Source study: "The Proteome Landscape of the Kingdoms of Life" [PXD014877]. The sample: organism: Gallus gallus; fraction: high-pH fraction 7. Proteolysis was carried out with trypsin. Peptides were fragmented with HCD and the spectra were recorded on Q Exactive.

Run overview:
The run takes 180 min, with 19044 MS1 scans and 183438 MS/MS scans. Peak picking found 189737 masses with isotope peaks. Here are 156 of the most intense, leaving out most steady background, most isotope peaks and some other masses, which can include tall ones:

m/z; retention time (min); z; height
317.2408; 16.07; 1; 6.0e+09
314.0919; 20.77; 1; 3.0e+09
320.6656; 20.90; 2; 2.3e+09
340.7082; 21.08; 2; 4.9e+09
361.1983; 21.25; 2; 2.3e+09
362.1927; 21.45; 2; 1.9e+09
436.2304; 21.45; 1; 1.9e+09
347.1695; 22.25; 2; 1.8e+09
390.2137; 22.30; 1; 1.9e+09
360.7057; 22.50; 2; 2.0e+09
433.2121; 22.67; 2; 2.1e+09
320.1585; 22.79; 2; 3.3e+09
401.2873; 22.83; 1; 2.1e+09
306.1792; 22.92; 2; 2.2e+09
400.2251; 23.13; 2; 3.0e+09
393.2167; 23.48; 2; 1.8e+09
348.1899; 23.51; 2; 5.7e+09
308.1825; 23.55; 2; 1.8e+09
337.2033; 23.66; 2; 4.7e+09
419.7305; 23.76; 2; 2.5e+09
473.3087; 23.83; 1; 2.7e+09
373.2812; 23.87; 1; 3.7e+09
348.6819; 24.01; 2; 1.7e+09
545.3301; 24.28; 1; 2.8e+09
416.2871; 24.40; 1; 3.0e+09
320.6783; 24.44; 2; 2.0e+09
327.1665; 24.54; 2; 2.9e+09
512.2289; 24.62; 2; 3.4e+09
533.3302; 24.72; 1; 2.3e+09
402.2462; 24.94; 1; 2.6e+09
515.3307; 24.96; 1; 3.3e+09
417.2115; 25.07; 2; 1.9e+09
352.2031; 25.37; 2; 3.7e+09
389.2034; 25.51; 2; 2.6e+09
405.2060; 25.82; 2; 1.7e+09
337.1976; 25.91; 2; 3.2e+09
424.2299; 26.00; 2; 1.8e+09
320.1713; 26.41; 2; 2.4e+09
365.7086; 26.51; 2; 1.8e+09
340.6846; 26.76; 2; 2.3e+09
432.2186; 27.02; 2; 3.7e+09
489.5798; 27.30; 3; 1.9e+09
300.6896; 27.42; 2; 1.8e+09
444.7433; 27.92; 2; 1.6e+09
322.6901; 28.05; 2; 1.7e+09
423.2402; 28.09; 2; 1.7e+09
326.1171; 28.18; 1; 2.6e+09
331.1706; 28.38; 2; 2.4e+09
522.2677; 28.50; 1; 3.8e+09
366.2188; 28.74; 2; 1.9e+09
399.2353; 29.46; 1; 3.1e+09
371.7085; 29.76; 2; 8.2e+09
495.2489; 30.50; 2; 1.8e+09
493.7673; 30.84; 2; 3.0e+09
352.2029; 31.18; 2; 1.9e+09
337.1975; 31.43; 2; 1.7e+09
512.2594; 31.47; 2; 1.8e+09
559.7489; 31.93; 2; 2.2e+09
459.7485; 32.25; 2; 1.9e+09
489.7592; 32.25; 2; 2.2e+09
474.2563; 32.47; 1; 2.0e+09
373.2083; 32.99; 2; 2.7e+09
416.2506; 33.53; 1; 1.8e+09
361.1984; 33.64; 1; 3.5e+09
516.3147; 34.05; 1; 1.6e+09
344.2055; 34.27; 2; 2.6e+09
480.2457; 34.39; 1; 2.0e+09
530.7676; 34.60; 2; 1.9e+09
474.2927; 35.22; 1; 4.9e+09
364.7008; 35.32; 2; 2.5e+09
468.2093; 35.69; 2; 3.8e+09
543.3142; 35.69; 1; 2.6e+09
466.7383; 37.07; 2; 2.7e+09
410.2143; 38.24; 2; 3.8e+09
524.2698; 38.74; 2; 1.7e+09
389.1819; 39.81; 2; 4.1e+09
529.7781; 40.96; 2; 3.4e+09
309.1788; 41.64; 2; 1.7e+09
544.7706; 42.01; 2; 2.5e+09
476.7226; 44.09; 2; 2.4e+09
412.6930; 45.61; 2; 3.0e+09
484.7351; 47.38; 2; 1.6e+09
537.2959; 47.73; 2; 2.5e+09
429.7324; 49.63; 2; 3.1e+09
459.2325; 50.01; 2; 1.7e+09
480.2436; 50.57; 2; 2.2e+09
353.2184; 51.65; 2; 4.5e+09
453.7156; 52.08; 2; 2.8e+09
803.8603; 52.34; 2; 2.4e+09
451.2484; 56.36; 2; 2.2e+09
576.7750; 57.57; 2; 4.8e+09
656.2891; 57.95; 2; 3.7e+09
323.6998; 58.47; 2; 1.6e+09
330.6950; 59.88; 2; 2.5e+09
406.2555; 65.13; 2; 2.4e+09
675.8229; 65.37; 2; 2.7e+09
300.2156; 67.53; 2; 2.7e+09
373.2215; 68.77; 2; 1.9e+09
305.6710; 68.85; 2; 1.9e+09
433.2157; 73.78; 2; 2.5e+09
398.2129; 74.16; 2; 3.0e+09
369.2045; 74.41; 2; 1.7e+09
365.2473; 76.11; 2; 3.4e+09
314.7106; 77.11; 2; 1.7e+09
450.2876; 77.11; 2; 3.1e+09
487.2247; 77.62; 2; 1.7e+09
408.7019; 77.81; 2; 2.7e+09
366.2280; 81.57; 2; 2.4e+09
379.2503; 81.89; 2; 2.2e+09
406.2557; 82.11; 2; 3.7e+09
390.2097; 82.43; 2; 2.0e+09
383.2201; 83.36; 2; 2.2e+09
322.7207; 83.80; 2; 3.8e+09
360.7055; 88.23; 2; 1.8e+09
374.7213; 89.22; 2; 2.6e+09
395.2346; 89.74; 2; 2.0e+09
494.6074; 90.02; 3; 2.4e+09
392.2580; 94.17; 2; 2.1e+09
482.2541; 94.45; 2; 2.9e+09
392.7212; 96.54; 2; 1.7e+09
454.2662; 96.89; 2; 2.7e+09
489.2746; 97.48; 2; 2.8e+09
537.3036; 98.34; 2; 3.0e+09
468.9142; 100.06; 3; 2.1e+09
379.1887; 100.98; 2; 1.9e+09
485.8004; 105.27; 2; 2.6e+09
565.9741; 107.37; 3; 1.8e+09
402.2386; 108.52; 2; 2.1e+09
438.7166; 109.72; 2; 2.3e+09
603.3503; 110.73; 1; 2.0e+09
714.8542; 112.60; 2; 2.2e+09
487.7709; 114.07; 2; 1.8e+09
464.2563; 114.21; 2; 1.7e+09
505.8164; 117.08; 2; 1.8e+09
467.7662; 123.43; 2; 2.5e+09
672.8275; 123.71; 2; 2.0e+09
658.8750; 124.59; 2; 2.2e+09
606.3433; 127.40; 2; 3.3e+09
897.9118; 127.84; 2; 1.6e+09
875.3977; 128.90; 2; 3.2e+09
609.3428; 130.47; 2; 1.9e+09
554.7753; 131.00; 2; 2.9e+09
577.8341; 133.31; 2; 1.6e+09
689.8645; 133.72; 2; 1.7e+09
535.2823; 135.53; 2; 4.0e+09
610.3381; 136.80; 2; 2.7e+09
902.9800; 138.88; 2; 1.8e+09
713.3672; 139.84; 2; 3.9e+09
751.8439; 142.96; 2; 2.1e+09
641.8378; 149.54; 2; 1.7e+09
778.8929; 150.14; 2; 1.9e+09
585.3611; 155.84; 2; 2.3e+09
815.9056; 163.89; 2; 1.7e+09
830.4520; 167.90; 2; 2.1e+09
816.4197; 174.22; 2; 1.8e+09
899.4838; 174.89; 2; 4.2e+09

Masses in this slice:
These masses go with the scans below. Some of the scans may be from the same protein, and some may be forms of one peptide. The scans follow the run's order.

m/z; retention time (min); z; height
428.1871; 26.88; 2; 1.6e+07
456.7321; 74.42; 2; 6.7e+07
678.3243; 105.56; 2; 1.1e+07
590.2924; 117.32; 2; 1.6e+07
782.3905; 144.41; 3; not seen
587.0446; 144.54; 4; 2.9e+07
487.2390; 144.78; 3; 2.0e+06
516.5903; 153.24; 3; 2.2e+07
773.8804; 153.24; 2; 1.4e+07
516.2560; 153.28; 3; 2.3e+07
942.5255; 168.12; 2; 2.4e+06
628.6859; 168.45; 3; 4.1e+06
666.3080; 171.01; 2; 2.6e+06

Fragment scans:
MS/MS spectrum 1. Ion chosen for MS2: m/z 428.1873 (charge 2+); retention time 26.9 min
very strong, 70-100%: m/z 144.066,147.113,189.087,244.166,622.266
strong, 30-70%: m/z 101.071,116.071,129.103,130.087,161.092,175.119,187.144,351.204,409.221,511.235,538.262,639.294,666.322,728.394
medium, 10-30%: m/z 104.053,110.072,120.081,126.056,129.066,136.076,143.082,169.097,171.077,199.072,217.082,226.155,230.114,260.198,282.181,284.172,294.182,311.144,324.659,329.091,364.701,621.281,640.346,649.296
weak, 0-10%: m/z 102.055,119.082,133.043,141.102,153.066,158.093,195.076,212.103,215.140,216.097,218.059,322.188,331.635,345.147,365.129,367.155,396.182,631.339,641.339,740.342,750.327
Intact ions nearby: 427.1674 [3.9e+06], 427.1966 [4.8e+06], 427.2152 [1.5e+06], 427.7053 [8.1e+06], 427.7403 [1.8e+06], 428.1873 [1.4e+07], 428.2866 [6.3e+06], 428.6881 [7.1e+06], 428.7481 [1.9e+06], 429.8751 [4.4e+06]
Sequence: DTQC[Carbamidomethyl]GFK (prob. 0.99)
Protein: Dolichyl-phosphate beta-glucosyltransferase (ALG5, A0A8V0XQ90) (or a close relative)
Matched peaks: y1 at 147.113, y2 at 294.182, y3 at 351.204, y4 at 511.235, y5 at 639.294, y6 at 740.342, b2 at 217.082, y1-H2O at 129.103, y1-NH3 at 130.087, y5-NH3 at 622.266, b2-H2O at 199.072, a2 at 189.087, internal-C[Carbamidomethyl]GF at 365.129, imm(Q) at 101.071, imm(F) at 120.081, imm(C(cam)) at 133.043

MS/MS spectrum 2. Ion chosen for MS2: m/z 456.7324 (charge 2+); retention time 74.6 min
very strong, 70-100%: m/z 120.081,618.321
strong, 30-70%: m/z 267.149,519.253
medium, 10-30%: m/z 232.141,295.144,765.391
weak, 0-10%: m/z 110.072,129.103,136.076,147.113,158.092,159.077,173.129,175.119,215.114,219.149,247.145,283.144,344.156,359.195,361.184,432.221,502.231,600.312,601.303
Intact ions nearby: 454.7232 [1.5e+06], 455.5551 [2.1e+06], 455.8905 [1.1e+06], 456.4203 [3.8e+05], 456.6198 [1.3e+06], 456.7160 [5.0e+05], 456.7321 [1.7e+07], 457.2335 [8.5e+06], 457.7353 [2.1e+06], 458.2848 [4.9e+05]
Sequence: FFVSAEGR (prob. 0.99)
Protein: Dolichyl-phosphate beta-glucosyltransferase (ALG5, A0A8V0XQ90)
Matched peaks: y1 at 175.119, y2 at 232.141, y3 at 361.184, y4 at 432.221, y5 at 519.253, y6 at 618.321, y7 at 765.391, b2 at 295.144, y1-NH3 at 158.092, y2-NH3 at 215.114, y3-NH3 at 344.156, y5-NH3 at 502.231, y6-H2O at 600.312, a2 at 267.149, internal-SA at 159.077, internal-FV-CO at 219.149, internal-FV at 247.145, imm(F) at 120.081

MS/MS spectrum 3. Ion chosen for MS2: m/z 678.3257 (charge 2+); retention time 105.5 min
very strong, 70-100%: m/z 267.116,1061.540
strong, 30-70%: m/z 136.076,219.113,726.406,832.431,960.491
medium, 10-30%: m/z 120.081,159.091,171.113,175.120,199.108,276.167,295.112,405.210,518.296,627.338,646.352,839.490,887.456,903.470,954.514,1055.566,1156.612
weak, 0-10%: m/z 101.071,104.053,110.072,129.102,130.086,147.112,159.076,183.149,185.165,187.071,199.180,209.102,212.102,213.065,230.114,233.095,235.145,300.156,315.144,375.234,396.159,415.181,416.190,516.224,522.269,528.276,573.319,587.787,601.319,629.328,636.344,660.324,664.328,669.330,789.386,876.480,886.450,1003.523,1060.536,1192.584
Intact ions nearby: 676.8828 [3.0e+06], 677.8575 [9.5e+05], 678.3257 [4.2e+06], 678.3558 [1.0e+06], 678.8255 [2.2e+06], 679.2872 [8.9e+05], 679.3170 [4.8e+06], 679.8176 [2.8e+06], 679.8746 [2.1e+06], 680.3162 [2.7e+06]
Sequence: YMTGAWQLETR (prob. 0.99)
Protein: Dolichyl-phosphate beta-glucosyltransferase (ALG5, A0A8V0XQ90)
Matched peaks: y1 at 175.120, y2 at 276.167, y3 at 405.210, y4 at 518.296, y5 at 646.352, y6 at 832.431, y7 at 903.470, y8 at 960.491, y9 at 1061.540, y10 at 1192.584, b2 at 295.112, b3 at 396.159, y5-NH3 at 629.328, y7-NH3 at 886.450, y9-H2O++ at 522.269, y10-H2O++ at 587.787, a2 at 267.116, internal-TG at 159.076, internal-TGA-H2O at 212.102, internal-TGA at 230.114, internal-MT at 233.095, internal-WQ at 315.144, imm(Q) at 101.071, imm(M) at 104.053, imm(Y) at 136.076, imm(W) at 159.091

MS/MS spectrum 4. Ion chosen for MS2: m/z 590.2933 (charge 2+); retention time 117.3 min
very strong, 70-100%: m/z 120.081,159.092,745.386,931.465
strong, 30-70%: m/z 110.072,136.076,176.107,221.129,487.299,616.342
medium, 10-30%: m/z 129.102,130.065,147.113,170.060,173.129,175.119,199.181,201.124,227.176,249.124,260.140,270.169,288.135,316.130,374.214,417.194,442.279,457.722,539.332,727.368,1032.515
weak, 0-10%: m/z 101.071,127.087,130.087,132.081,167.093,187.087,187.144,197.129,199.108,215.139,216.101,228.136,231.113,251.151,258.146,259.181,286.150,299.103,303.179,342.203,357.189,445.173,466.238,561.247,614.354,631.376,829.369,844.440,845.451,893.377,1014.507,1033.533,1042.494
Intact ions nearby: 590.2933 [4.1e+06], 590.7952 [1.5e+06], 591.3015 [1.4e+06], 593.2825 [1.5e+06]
Sequence: FTWEEIAQR (prob. 0.99)
Protein: Fatty acid desaturase 1 (FADS1, A0A8V1A9X7)
Matched peaks: y1 at 175.119, y2 at 303.179, y3 at 374.214, y4 at 487.299, y5 at 616.342, y6 at 745.386, y7 at 931.465, y7++ at 466.238, y8 at 1032.515, b2 at 249.124, y2-NH3 at 286.150, y3-NH3 at 357.189, y6-H2O at 727.368, y7-NH3++ at 457.722, y8-H2O at 1014.507, b2-H2O at 231.113, b3-H2O at 417.194, a2 at 221.129, internal-TW-CO at 260.140, internal-TW at 288.135, internal-WE at 316.130, internal-WEE at 445.173, imm(Q) at 101.071, imm(F) at 120.081, imm(W) at 159.092

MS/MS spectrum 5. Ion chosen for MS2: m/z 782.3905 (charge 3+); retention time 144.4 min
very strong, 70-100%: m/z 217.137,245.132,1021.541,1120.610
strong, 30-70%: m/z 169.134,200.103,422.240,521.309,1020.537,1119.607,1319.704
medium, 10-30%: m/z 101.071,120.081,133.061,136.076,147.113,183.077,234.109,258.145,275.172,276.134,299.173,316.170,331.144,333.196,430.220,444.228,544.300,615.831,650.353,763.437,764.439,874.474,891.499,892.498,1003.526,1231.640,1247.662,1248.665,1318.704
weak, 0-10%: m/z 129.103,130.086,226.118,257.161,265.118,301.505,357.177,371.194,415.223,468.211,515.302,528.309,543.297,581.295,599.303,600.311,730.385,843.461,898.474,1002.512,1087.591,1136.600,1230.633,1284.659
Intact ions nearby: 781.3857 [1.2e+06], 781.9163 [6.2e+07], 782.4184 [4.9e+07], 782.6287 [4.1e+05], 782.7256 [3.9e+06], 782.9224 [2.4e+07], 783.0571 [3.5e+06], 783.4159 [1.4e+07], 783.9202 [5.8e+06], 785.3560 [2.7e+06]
Sequence: VISHYAGQDATDPFIAFHLDK (prob. 0.90)
Protein: Fatty acid desaturase 1 (FADS1, A0A8V1A9X7)
Matched peaks: y1 at 147.113, y6 at 730.385, y7 at 843.461, y7++ at 422.240, y9 at 1087.591, y9++ at 544.300, b5 at 600.311, y1-H2O at 129.103, y1-NH3 at 130.086, imm(Q) at 101.071, imm(F) at 120.081, imm(Y) at 136.076
Likely co-fragmented peptide: LMAQVEQLEVFQK [z=2] - b2 at 245.132, y2 at 275.172, b3 at 316.170, b4 at 444.228, y4 at 521.309, b5 at 543.297, y5 at 650.353, y6 at 763.437, y8 at 1020.537, y9 at 1119.607, y10 at 1247.662, y11 at 1318.704

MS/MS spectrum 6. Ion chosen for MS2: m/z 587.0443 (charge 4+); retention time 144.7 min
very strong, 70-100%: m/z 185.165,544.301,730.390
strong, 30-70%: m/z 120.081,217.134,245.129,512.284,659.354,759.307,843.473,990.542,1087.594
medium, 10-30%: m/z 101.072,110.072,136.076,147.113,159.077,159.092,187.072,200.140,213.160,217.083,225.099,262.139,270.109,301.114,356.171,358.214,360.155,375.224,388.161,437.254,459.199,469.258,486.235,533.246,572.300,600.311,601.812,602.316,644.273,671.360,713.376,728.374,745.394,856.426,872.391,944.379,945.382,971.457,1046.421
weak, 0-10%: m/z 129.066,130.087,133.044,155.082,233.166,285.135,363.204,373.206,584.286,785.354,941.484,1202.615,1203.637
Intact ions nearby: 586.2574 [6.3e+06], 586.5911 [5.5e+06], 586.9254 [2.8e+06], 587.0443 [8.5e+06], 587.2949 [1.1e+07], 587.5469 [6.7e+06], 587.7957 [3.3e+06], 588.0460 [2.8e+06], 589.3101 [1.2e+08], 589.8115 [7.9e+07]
Same neutral mass as scan 5, in a different charge state and at about the same time. The peaks in common include scan 5's b5, y1, y6, y7, y9 and y9++.
Sequence: VISHYAGQDATDPFIAFHLDK (prob. 0.99)
Protein: Fatty acid desaturase 1 (FADS1, A0A8V1A9X7)
Matched peaks: y1 at 147.113, y2 at 262.139, y3 at 375.224, y4 at 512.284, y5 at 659.354, y6 at 730.390, y7 at 843.473, y8 at 990.542, y9 at 1087.594, y9++ at 544.301, y9+++ at 363.204, y10 at 1202.615, y10++ at 601.812, b2 at 213.160, b4 at 437.254, b5 at 600.311, b6 at 671.360, b7 at 728.374, b8 at 856.426, b9 at 971.457, b9++ at 486.235, y1-NH3 at 130.087, a2 at 185.165, internal-AG at 129.066, internal-DA-CO at 159.077, internal-DA at 187.072, internal-TD at 217.083, internal-PF-CO at 217.134, internal-SH at 225.099, internal-PF at 245.129, internal-FH at 285.135, internal-GQD at 301.114, internal-AFH at 356.171, internal-PFI at 358.214, internal-DPF at 360.155, internal-SHY at 388.161, internal-SHYA at 459.199, internal-IAFH at 469.258, internal-PFIAFH at 713.376, imm(Q) at 101.072, imm(H) at 110.072, imm(F) at 120.081, imm(Y) at 136.076, y10++ isotope at 602.316

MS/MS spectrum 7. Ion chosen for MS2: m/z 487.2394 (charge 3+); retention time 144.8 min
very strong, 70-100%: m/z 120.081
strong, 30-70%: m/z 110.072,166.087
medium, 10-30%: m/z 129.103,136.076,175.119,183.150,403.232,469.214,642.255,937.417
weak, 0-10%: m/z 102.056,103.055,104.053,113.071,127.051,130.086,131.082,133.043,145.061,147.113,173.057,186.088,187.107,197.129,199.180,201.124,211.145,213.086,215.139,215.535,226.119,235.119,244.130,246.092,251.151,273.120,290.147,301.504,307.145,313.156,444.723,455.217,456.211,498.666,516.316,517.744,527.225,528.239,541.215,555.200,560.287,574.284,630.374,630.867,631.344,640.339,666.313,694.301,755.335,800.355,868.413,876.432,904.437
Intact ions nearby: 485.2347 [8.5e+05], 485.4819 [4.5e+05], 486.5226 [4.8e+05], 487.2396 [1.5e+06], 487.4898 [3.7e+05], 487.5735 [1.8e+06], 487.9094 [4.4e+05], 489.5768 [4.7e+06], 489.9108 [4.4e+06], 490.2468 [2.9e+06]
Sequence: KDPDVNMHPLFF (prob. 0.99)
Protein: Fatty acid desaturase 1 (FADS1, A0A8V1A9X7)
Matched peaks: y1 at 166.087, y2 at 313.156, y11++ at 666.313, b2 at 244.130, b4 at 456.211, b7 at 800.355, b8 at 937.417, b8++ at 469.214, b9++ at 517.744, b10++ at 574.284, b2-H2O at 226.119, internal-PL-CO at 183.150, internal-PL at 211.145, internal-DP at 213.086, internal-HP at 235.119, internal-NM at 246.092, internal-PDVNMH at 694.301, imm(M) at 104.053, imm(H) at 110.072, imm(F) at 120.081

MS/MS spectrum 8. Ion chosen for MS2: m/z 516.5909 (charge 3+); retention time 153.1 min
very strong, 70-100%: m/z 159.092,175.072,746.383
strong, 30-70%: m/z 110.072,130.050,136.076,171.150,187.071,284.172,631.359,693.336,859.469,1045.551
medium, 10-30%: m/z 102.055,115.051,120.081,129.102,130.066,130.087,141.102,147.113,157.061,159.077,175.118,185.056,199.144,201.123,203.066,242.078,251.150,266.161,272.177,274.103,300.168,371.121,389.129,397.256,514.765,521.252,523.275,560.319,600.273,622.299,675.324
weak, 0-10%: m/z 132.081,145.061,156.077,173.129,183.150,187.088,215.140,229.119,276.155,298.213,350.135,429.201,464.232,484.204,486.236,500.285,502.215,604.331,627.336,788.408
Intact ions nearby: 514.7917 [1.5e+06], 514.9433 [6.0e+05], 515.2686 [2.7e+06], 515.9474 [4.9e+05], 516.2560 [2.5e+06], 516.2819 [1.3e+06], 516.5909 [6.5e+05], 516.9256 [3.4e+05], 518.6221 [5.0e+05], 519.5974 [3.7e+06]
Sequence: DSGELWLDAYLHK picked at isotope +1 (prob. 0.99)
Protein: Fatty acid desaturase 1 (FADS1, A0A8V1A9X7)
Matched peaks: y1 at 147.113, y2 at 284.172, y3 at 397.256, y4 at 560.319, y5 at 631.359, y6 at 746.383, y7 at 859.469, y8 at 1045.551, y8++ at 523.275, b2 at 203.066, b4 at 389.129, b5 at 502.215, y1-H2O at 129.102, y1-NH3 at 130.087, y2-H2O at 266.161, y8-NH3++ at 514.765, b2-H2O at 185.056, b3-H2O at 242.078, b4-H2O at 371.121, b5-H2O at 484.204, a2 at 175.072, internal-SG at 145.061, internal-GE-CO at 159.077, internal-GE at 187.071, internal-LD-CO at 201.123, internal-LD at 229.119, internal-LH at 251.150, internal-LW-CO at 272.177, internal-SGE at 274.103, internal-LW at 300.168, internal-DAY at 350.135, internal-GELW at 486.236, imm(E) at 102.055, imm(H) at 110.072, imm(Y) at 136.076, imm(W) at 159.092

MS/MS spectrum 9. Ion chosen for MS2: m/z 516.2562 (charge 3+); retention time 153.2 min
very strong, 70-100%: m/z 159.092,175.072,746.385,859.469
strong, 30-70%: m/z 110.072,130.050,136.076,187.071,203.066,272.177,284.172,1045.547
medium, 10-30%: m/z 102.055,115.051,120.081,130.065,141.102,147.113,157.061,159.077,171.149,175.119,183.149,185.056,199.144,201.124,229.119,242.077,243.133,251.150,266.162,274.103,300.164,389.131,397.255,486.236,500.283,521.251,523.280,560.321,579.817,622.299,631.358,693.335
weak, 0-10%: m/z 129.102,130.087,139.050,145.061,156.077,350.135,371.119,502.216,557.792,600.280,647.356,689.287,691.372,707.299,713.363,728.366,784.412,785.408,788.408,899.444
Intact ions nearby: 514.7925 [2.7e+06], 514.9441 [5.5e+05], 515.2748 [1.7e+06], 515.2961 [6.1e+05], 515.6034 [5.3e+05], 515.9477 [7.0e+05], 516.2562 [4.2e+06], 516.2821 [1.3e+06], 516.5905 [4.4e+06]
Sequence: DSGELWLDAYLHK (prob. 0.99)
Protein: Fatty acid desaturase 1 (FADS1, A0A8V1A9X7)
Matched peaks: y1 at 147.113, y2 at 284.172, y3 at 397.255, y4 at 560.321, y5 at 631.358, y6 at 746.385, y7 at 859.469, y8 at 1045.547, y8++ at 523.280, y9++ at 579.817, b2 at 203.066, b4 at 389.131, b5 at 502.216, y1-H2O at 129.102, y1-NH3 at 130.087, y2-H2O at 266.162, b2-H2O at 185.056, b3-H2O at 242.077, b4-H2O at 371.119, a2 at 175.072, internal-SG at 145.061, internal-GE-CO at 159.077, internal-GE at 187.071, internal-LD-CO at 201.124, internal-LD at 229.119, internal-EL at 243.133, internal-LH at 251.150, internal-SGE at 274.103, internal-DAY at 350.135, internal-GELW at 486.236, imm(E) at 102.055, imm(H) at 110.072, imm(Y) at 136.076, imm(W) at 159.092

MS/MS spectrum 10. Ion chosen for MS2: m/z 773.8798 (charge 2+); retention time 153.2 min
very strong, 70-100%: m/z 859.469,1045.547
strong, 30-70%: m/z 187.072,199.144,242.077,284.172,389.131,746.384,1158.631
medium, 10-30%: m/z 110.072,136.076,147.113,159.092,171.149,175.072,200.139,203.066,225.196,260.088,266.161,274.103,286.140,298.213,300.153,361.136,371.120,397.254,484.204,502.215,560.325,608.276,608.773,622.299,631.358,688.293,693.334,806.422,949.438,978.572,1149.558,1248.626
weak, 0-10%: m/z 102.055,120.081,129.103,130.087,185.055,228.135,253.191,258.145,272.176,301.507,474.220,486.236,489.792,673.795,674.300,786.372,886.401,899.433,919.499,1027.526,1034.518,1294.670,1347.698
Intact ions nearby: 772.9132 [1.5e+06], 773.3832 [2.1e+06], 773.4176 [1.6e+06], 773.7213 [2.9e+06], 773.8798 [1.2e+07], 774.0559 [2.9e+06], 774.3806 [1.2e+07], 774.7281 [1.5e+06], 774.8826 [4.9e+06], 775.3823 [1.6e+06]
Same neutral mass as scan 9, at another charge and at about the same time. Recurring here: scan 9's y1, y2, y3, y4, y5, y6, y7 and y8.
Sequence: DSGELWLDAYLHK (prob. 0.99)
Protein: Fatty acid desaturase 1 (FADS1, A0A8V1A9X7)
Matched peaks: y1 at 147.113, y2 at 284.172, y3 at 397.254, y4 at 560.325, y5 at 631.358, y6 at 746.384, y7 at 859.469, y8 at 1045.547, y9 at 1158.631, b2 at 203.066, b3 at 260.088, b4 at 389.131, b5 at 502.215, b6 at 688.293, y1-H2O at 129.103, y1-NH3 at 130.087, y2-H2O at 266.161, b2-H2O at 185.055, b3-H2O at 242.077, b4-H2O at 371.120, b5-H2O at 484.204, a2 at 175.072, a4 at 361.136, a5 at 474.220, internal-GE at 187.072, internal-SGE at 274.103, internal-GEL at 300.153, internal-GELW at 486.236, imm(E) at 102.055, imm(H) at 110.072, imm(Y) at 136.076, imm(W) at 159.092

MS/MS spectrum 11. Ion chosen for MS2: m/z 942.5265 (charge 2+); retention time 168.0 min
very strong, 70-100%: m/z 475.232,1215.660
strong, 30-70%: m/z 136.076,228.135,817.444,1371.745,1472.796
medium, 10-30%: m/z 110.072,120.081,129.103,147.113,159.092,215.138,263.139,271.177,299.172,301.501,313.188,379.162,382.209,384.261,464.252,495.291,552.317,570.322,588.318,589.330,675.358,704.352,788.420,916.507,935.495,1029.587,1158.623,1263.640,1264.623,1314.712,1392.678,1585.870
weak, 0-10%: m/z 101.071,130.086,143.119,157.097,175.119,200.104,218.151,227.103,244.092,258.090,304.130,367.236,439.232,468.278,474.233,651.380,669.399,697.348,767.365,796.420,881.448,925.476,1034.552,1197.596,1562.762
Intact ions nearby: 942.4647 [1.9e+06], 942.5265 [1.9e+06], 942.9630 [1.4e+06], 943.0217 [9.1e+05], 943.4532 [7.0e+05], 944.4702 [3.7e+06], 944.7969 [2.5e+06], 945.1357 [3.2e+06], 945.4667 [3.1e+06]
Sequence: VGAALTGVGELVLDNNTIK (prob. 0.99)
Protein: RING-type E3 ubiquitin transferase (MUL1, A0A8V0ZG42)
Matched peaks: y1 at 147.113, y5 at 589.330, y6 at 704.352, y7 at 817.444, y8 at 916.507, y9 at 1029.587, y10 at 1158.623, y11 at 1215.660, y12 at 1314.712, y13 at 1371.745, y14 at 1472.796, y15 at 1585.870, b2 at 157.097, b3 at 228.135, b4 at 299.172, b7 at 570.322, b8 at 669.399, y1-NH3 at 130.086, b6-H2O at 495.291, b7-H2O at 552.317, b8-H2O at 651.380, a2 at 129.103, a4 at 271.177, internal-GAA at 200.104, internal-LT at 215.138, internal-GAAL at 313.188

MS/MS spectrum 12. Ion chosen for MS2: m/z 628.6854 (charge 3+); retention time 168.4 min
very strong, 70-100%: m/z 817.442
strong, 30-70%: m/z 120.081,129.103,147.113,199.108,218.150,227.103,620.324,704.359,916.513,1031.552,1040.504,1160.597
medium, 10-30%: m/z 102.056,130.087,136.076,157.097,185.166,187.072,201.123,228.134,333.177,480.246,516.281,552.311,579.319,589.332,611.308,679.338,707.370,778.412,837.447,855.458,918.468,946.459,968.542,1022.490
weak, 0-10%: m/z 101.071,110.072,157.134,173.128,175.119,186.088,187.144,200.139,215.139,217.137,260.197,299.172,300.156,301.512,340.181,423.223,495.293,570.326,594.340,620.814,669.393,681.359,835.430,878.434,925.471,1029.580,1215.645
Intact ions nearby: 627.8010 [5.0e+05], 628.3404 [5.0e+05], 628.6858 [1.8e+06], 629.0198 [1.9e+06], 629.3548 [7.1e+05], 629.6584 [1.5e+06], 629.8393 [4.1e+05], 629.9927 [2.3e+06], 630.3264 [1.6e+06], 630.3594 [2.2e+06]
Same neutral mass as scan 11, in a different charge state and at about the same time. Recurring here: scan 11's b4, b7, b8, y1, y5, y6, y7 and y8.
Sequence: VGAALTGVGELVLDNNTIK (prob. 0.99)
Protein: RING-type E3 ubiquitin transferase (MUL1, A0A8V0ZG42)
Matched peaks: y1 at 147.113, y2 at 260.197, y5 at 589.332, y6 at 704.359, y7 at 817.442, y8 at 916.513, b2 at 157.097, b3 at 228.134, b4 at 299.172, b7 at 570.326, b8 at 669.393, b10 at 855.458, b11 at 968.542, y1-NH3 at 130.087, b6-H2O at 495.293, b7-H2O at 552.311, b10-H2O at 837.447, a2 at 129.103, a3 at 200.139, internal-GEL at 300.156, imm(E) at 102.056

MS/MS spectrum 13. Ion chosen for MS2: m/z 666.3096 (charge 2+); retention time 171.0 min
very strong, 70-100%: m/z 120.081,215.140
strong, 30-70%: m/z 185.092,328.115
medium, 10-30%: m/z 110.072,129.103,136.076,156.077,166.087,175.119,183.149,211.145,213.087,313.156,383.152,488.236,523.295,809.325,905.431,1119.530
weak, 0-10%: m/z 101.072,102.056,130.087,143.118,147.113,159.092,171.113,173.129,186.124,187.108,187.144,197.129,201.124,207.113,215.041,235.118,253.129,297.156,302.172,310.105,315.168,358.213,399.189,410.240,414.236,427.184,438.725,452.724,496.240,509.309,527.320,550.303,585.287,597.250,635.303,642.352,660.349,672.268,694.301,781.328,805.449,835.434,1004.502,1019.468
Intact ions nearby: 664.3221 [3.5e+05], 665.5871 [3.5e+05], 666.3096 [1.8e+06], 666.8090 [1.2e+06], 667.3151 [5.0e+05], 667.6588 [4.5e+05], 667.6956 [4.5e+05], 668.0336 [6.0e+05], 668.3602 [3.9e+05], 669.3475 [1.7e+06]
Against scan 7, this peptide measures about 128.09 Da lighter. Shared peaks include that scan's y1 and y2. Shifted by that mass: scan 7's b4 to 328.115 (b3 here), b7 to 672.268 (b6 here), b8 to 809.325 (b7 here).
Sequence: DPDVNMHPLFF (prob. 0.99)
Protein: Fatty acid desaturase 1 (FADS1, A0A8V1A9X7)
Matched peaks: y1 at 166.087, y2 at 313.156, y4 at 523.295, y5 at 660.349, y7 at 905.431, y8 at 1004.502, y9 at 1119.530, b2 at 213.087, b3 at 328.115, b4 at 427.184, b6 at 672.268, b7 at 809.325, b9 at 1019.468, b3-H2O at 310.105, a2 at 185.092, a4 at 399.189, a7 at 781.328, internal-PL-CO at 183.149, internal-PL at 211.145, internal-HP at 235.118, internal-PLF at 358.213, internal-NMH at 383.152, internal-PDVNMH at 694.301, imm(H) at 110.072, imm(F) at 120.081

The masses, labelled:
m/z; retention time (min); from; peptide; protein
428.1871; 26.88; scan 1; DTQC[Carbamidomethyl]GFK; ALG5 (or a close relative)
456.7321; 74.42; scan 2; FFVSAEGR; ALG5
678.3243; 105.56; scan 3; YMTGAWQLETR; ALG5
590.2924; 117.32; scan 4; FTWEEIAQR; FADS1
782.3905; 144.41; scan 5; VISHYAGQDATDPFIAFHLDK; FADS1
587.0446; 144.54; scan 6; VISHYAGQDATDPFIAFHLDK; FADS1
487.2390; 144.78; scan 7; KDPDVNMHPLFF; FADS1
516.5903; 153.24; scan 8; DSGELWLDAYLHK picked at isotope +1; FADS1
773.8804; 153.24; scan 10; DSGELWLDAYLHK; FADS1
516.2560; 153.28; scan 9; DSGELWLDAYLHK; FADS1
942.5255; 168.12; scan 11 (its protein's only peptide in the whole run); VGAALTGVGELVLDNNTIK; MUL1 (rests on one peptide)
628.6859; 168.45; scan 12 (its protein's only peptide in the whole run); VGAALTGVGELVLDNNTIK; MUL1 (rests on one peptide)
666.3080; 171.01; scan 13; DPDVNMHPLFF; FADS1

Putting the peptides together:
- Scans 1, 2 and 3: 3 peptides of Dolichyl-phosphate beta-glucosyltransferase (ALG5, A0A8V0XQ90). These scans cover residues 48-55, 236-242 and 313-323 of its 326 residues. 1 of the peptides could also come from a close relative.
- Scans 4, 5, 6, 7, 8, 9, 10 and 13: 5 peptides of Fatty acid desaturase 1 (FADS1, A0A8V1A9X7). These scans cover residues 103-111, 145-165, 315-326 and 519-531 of its 531 residues.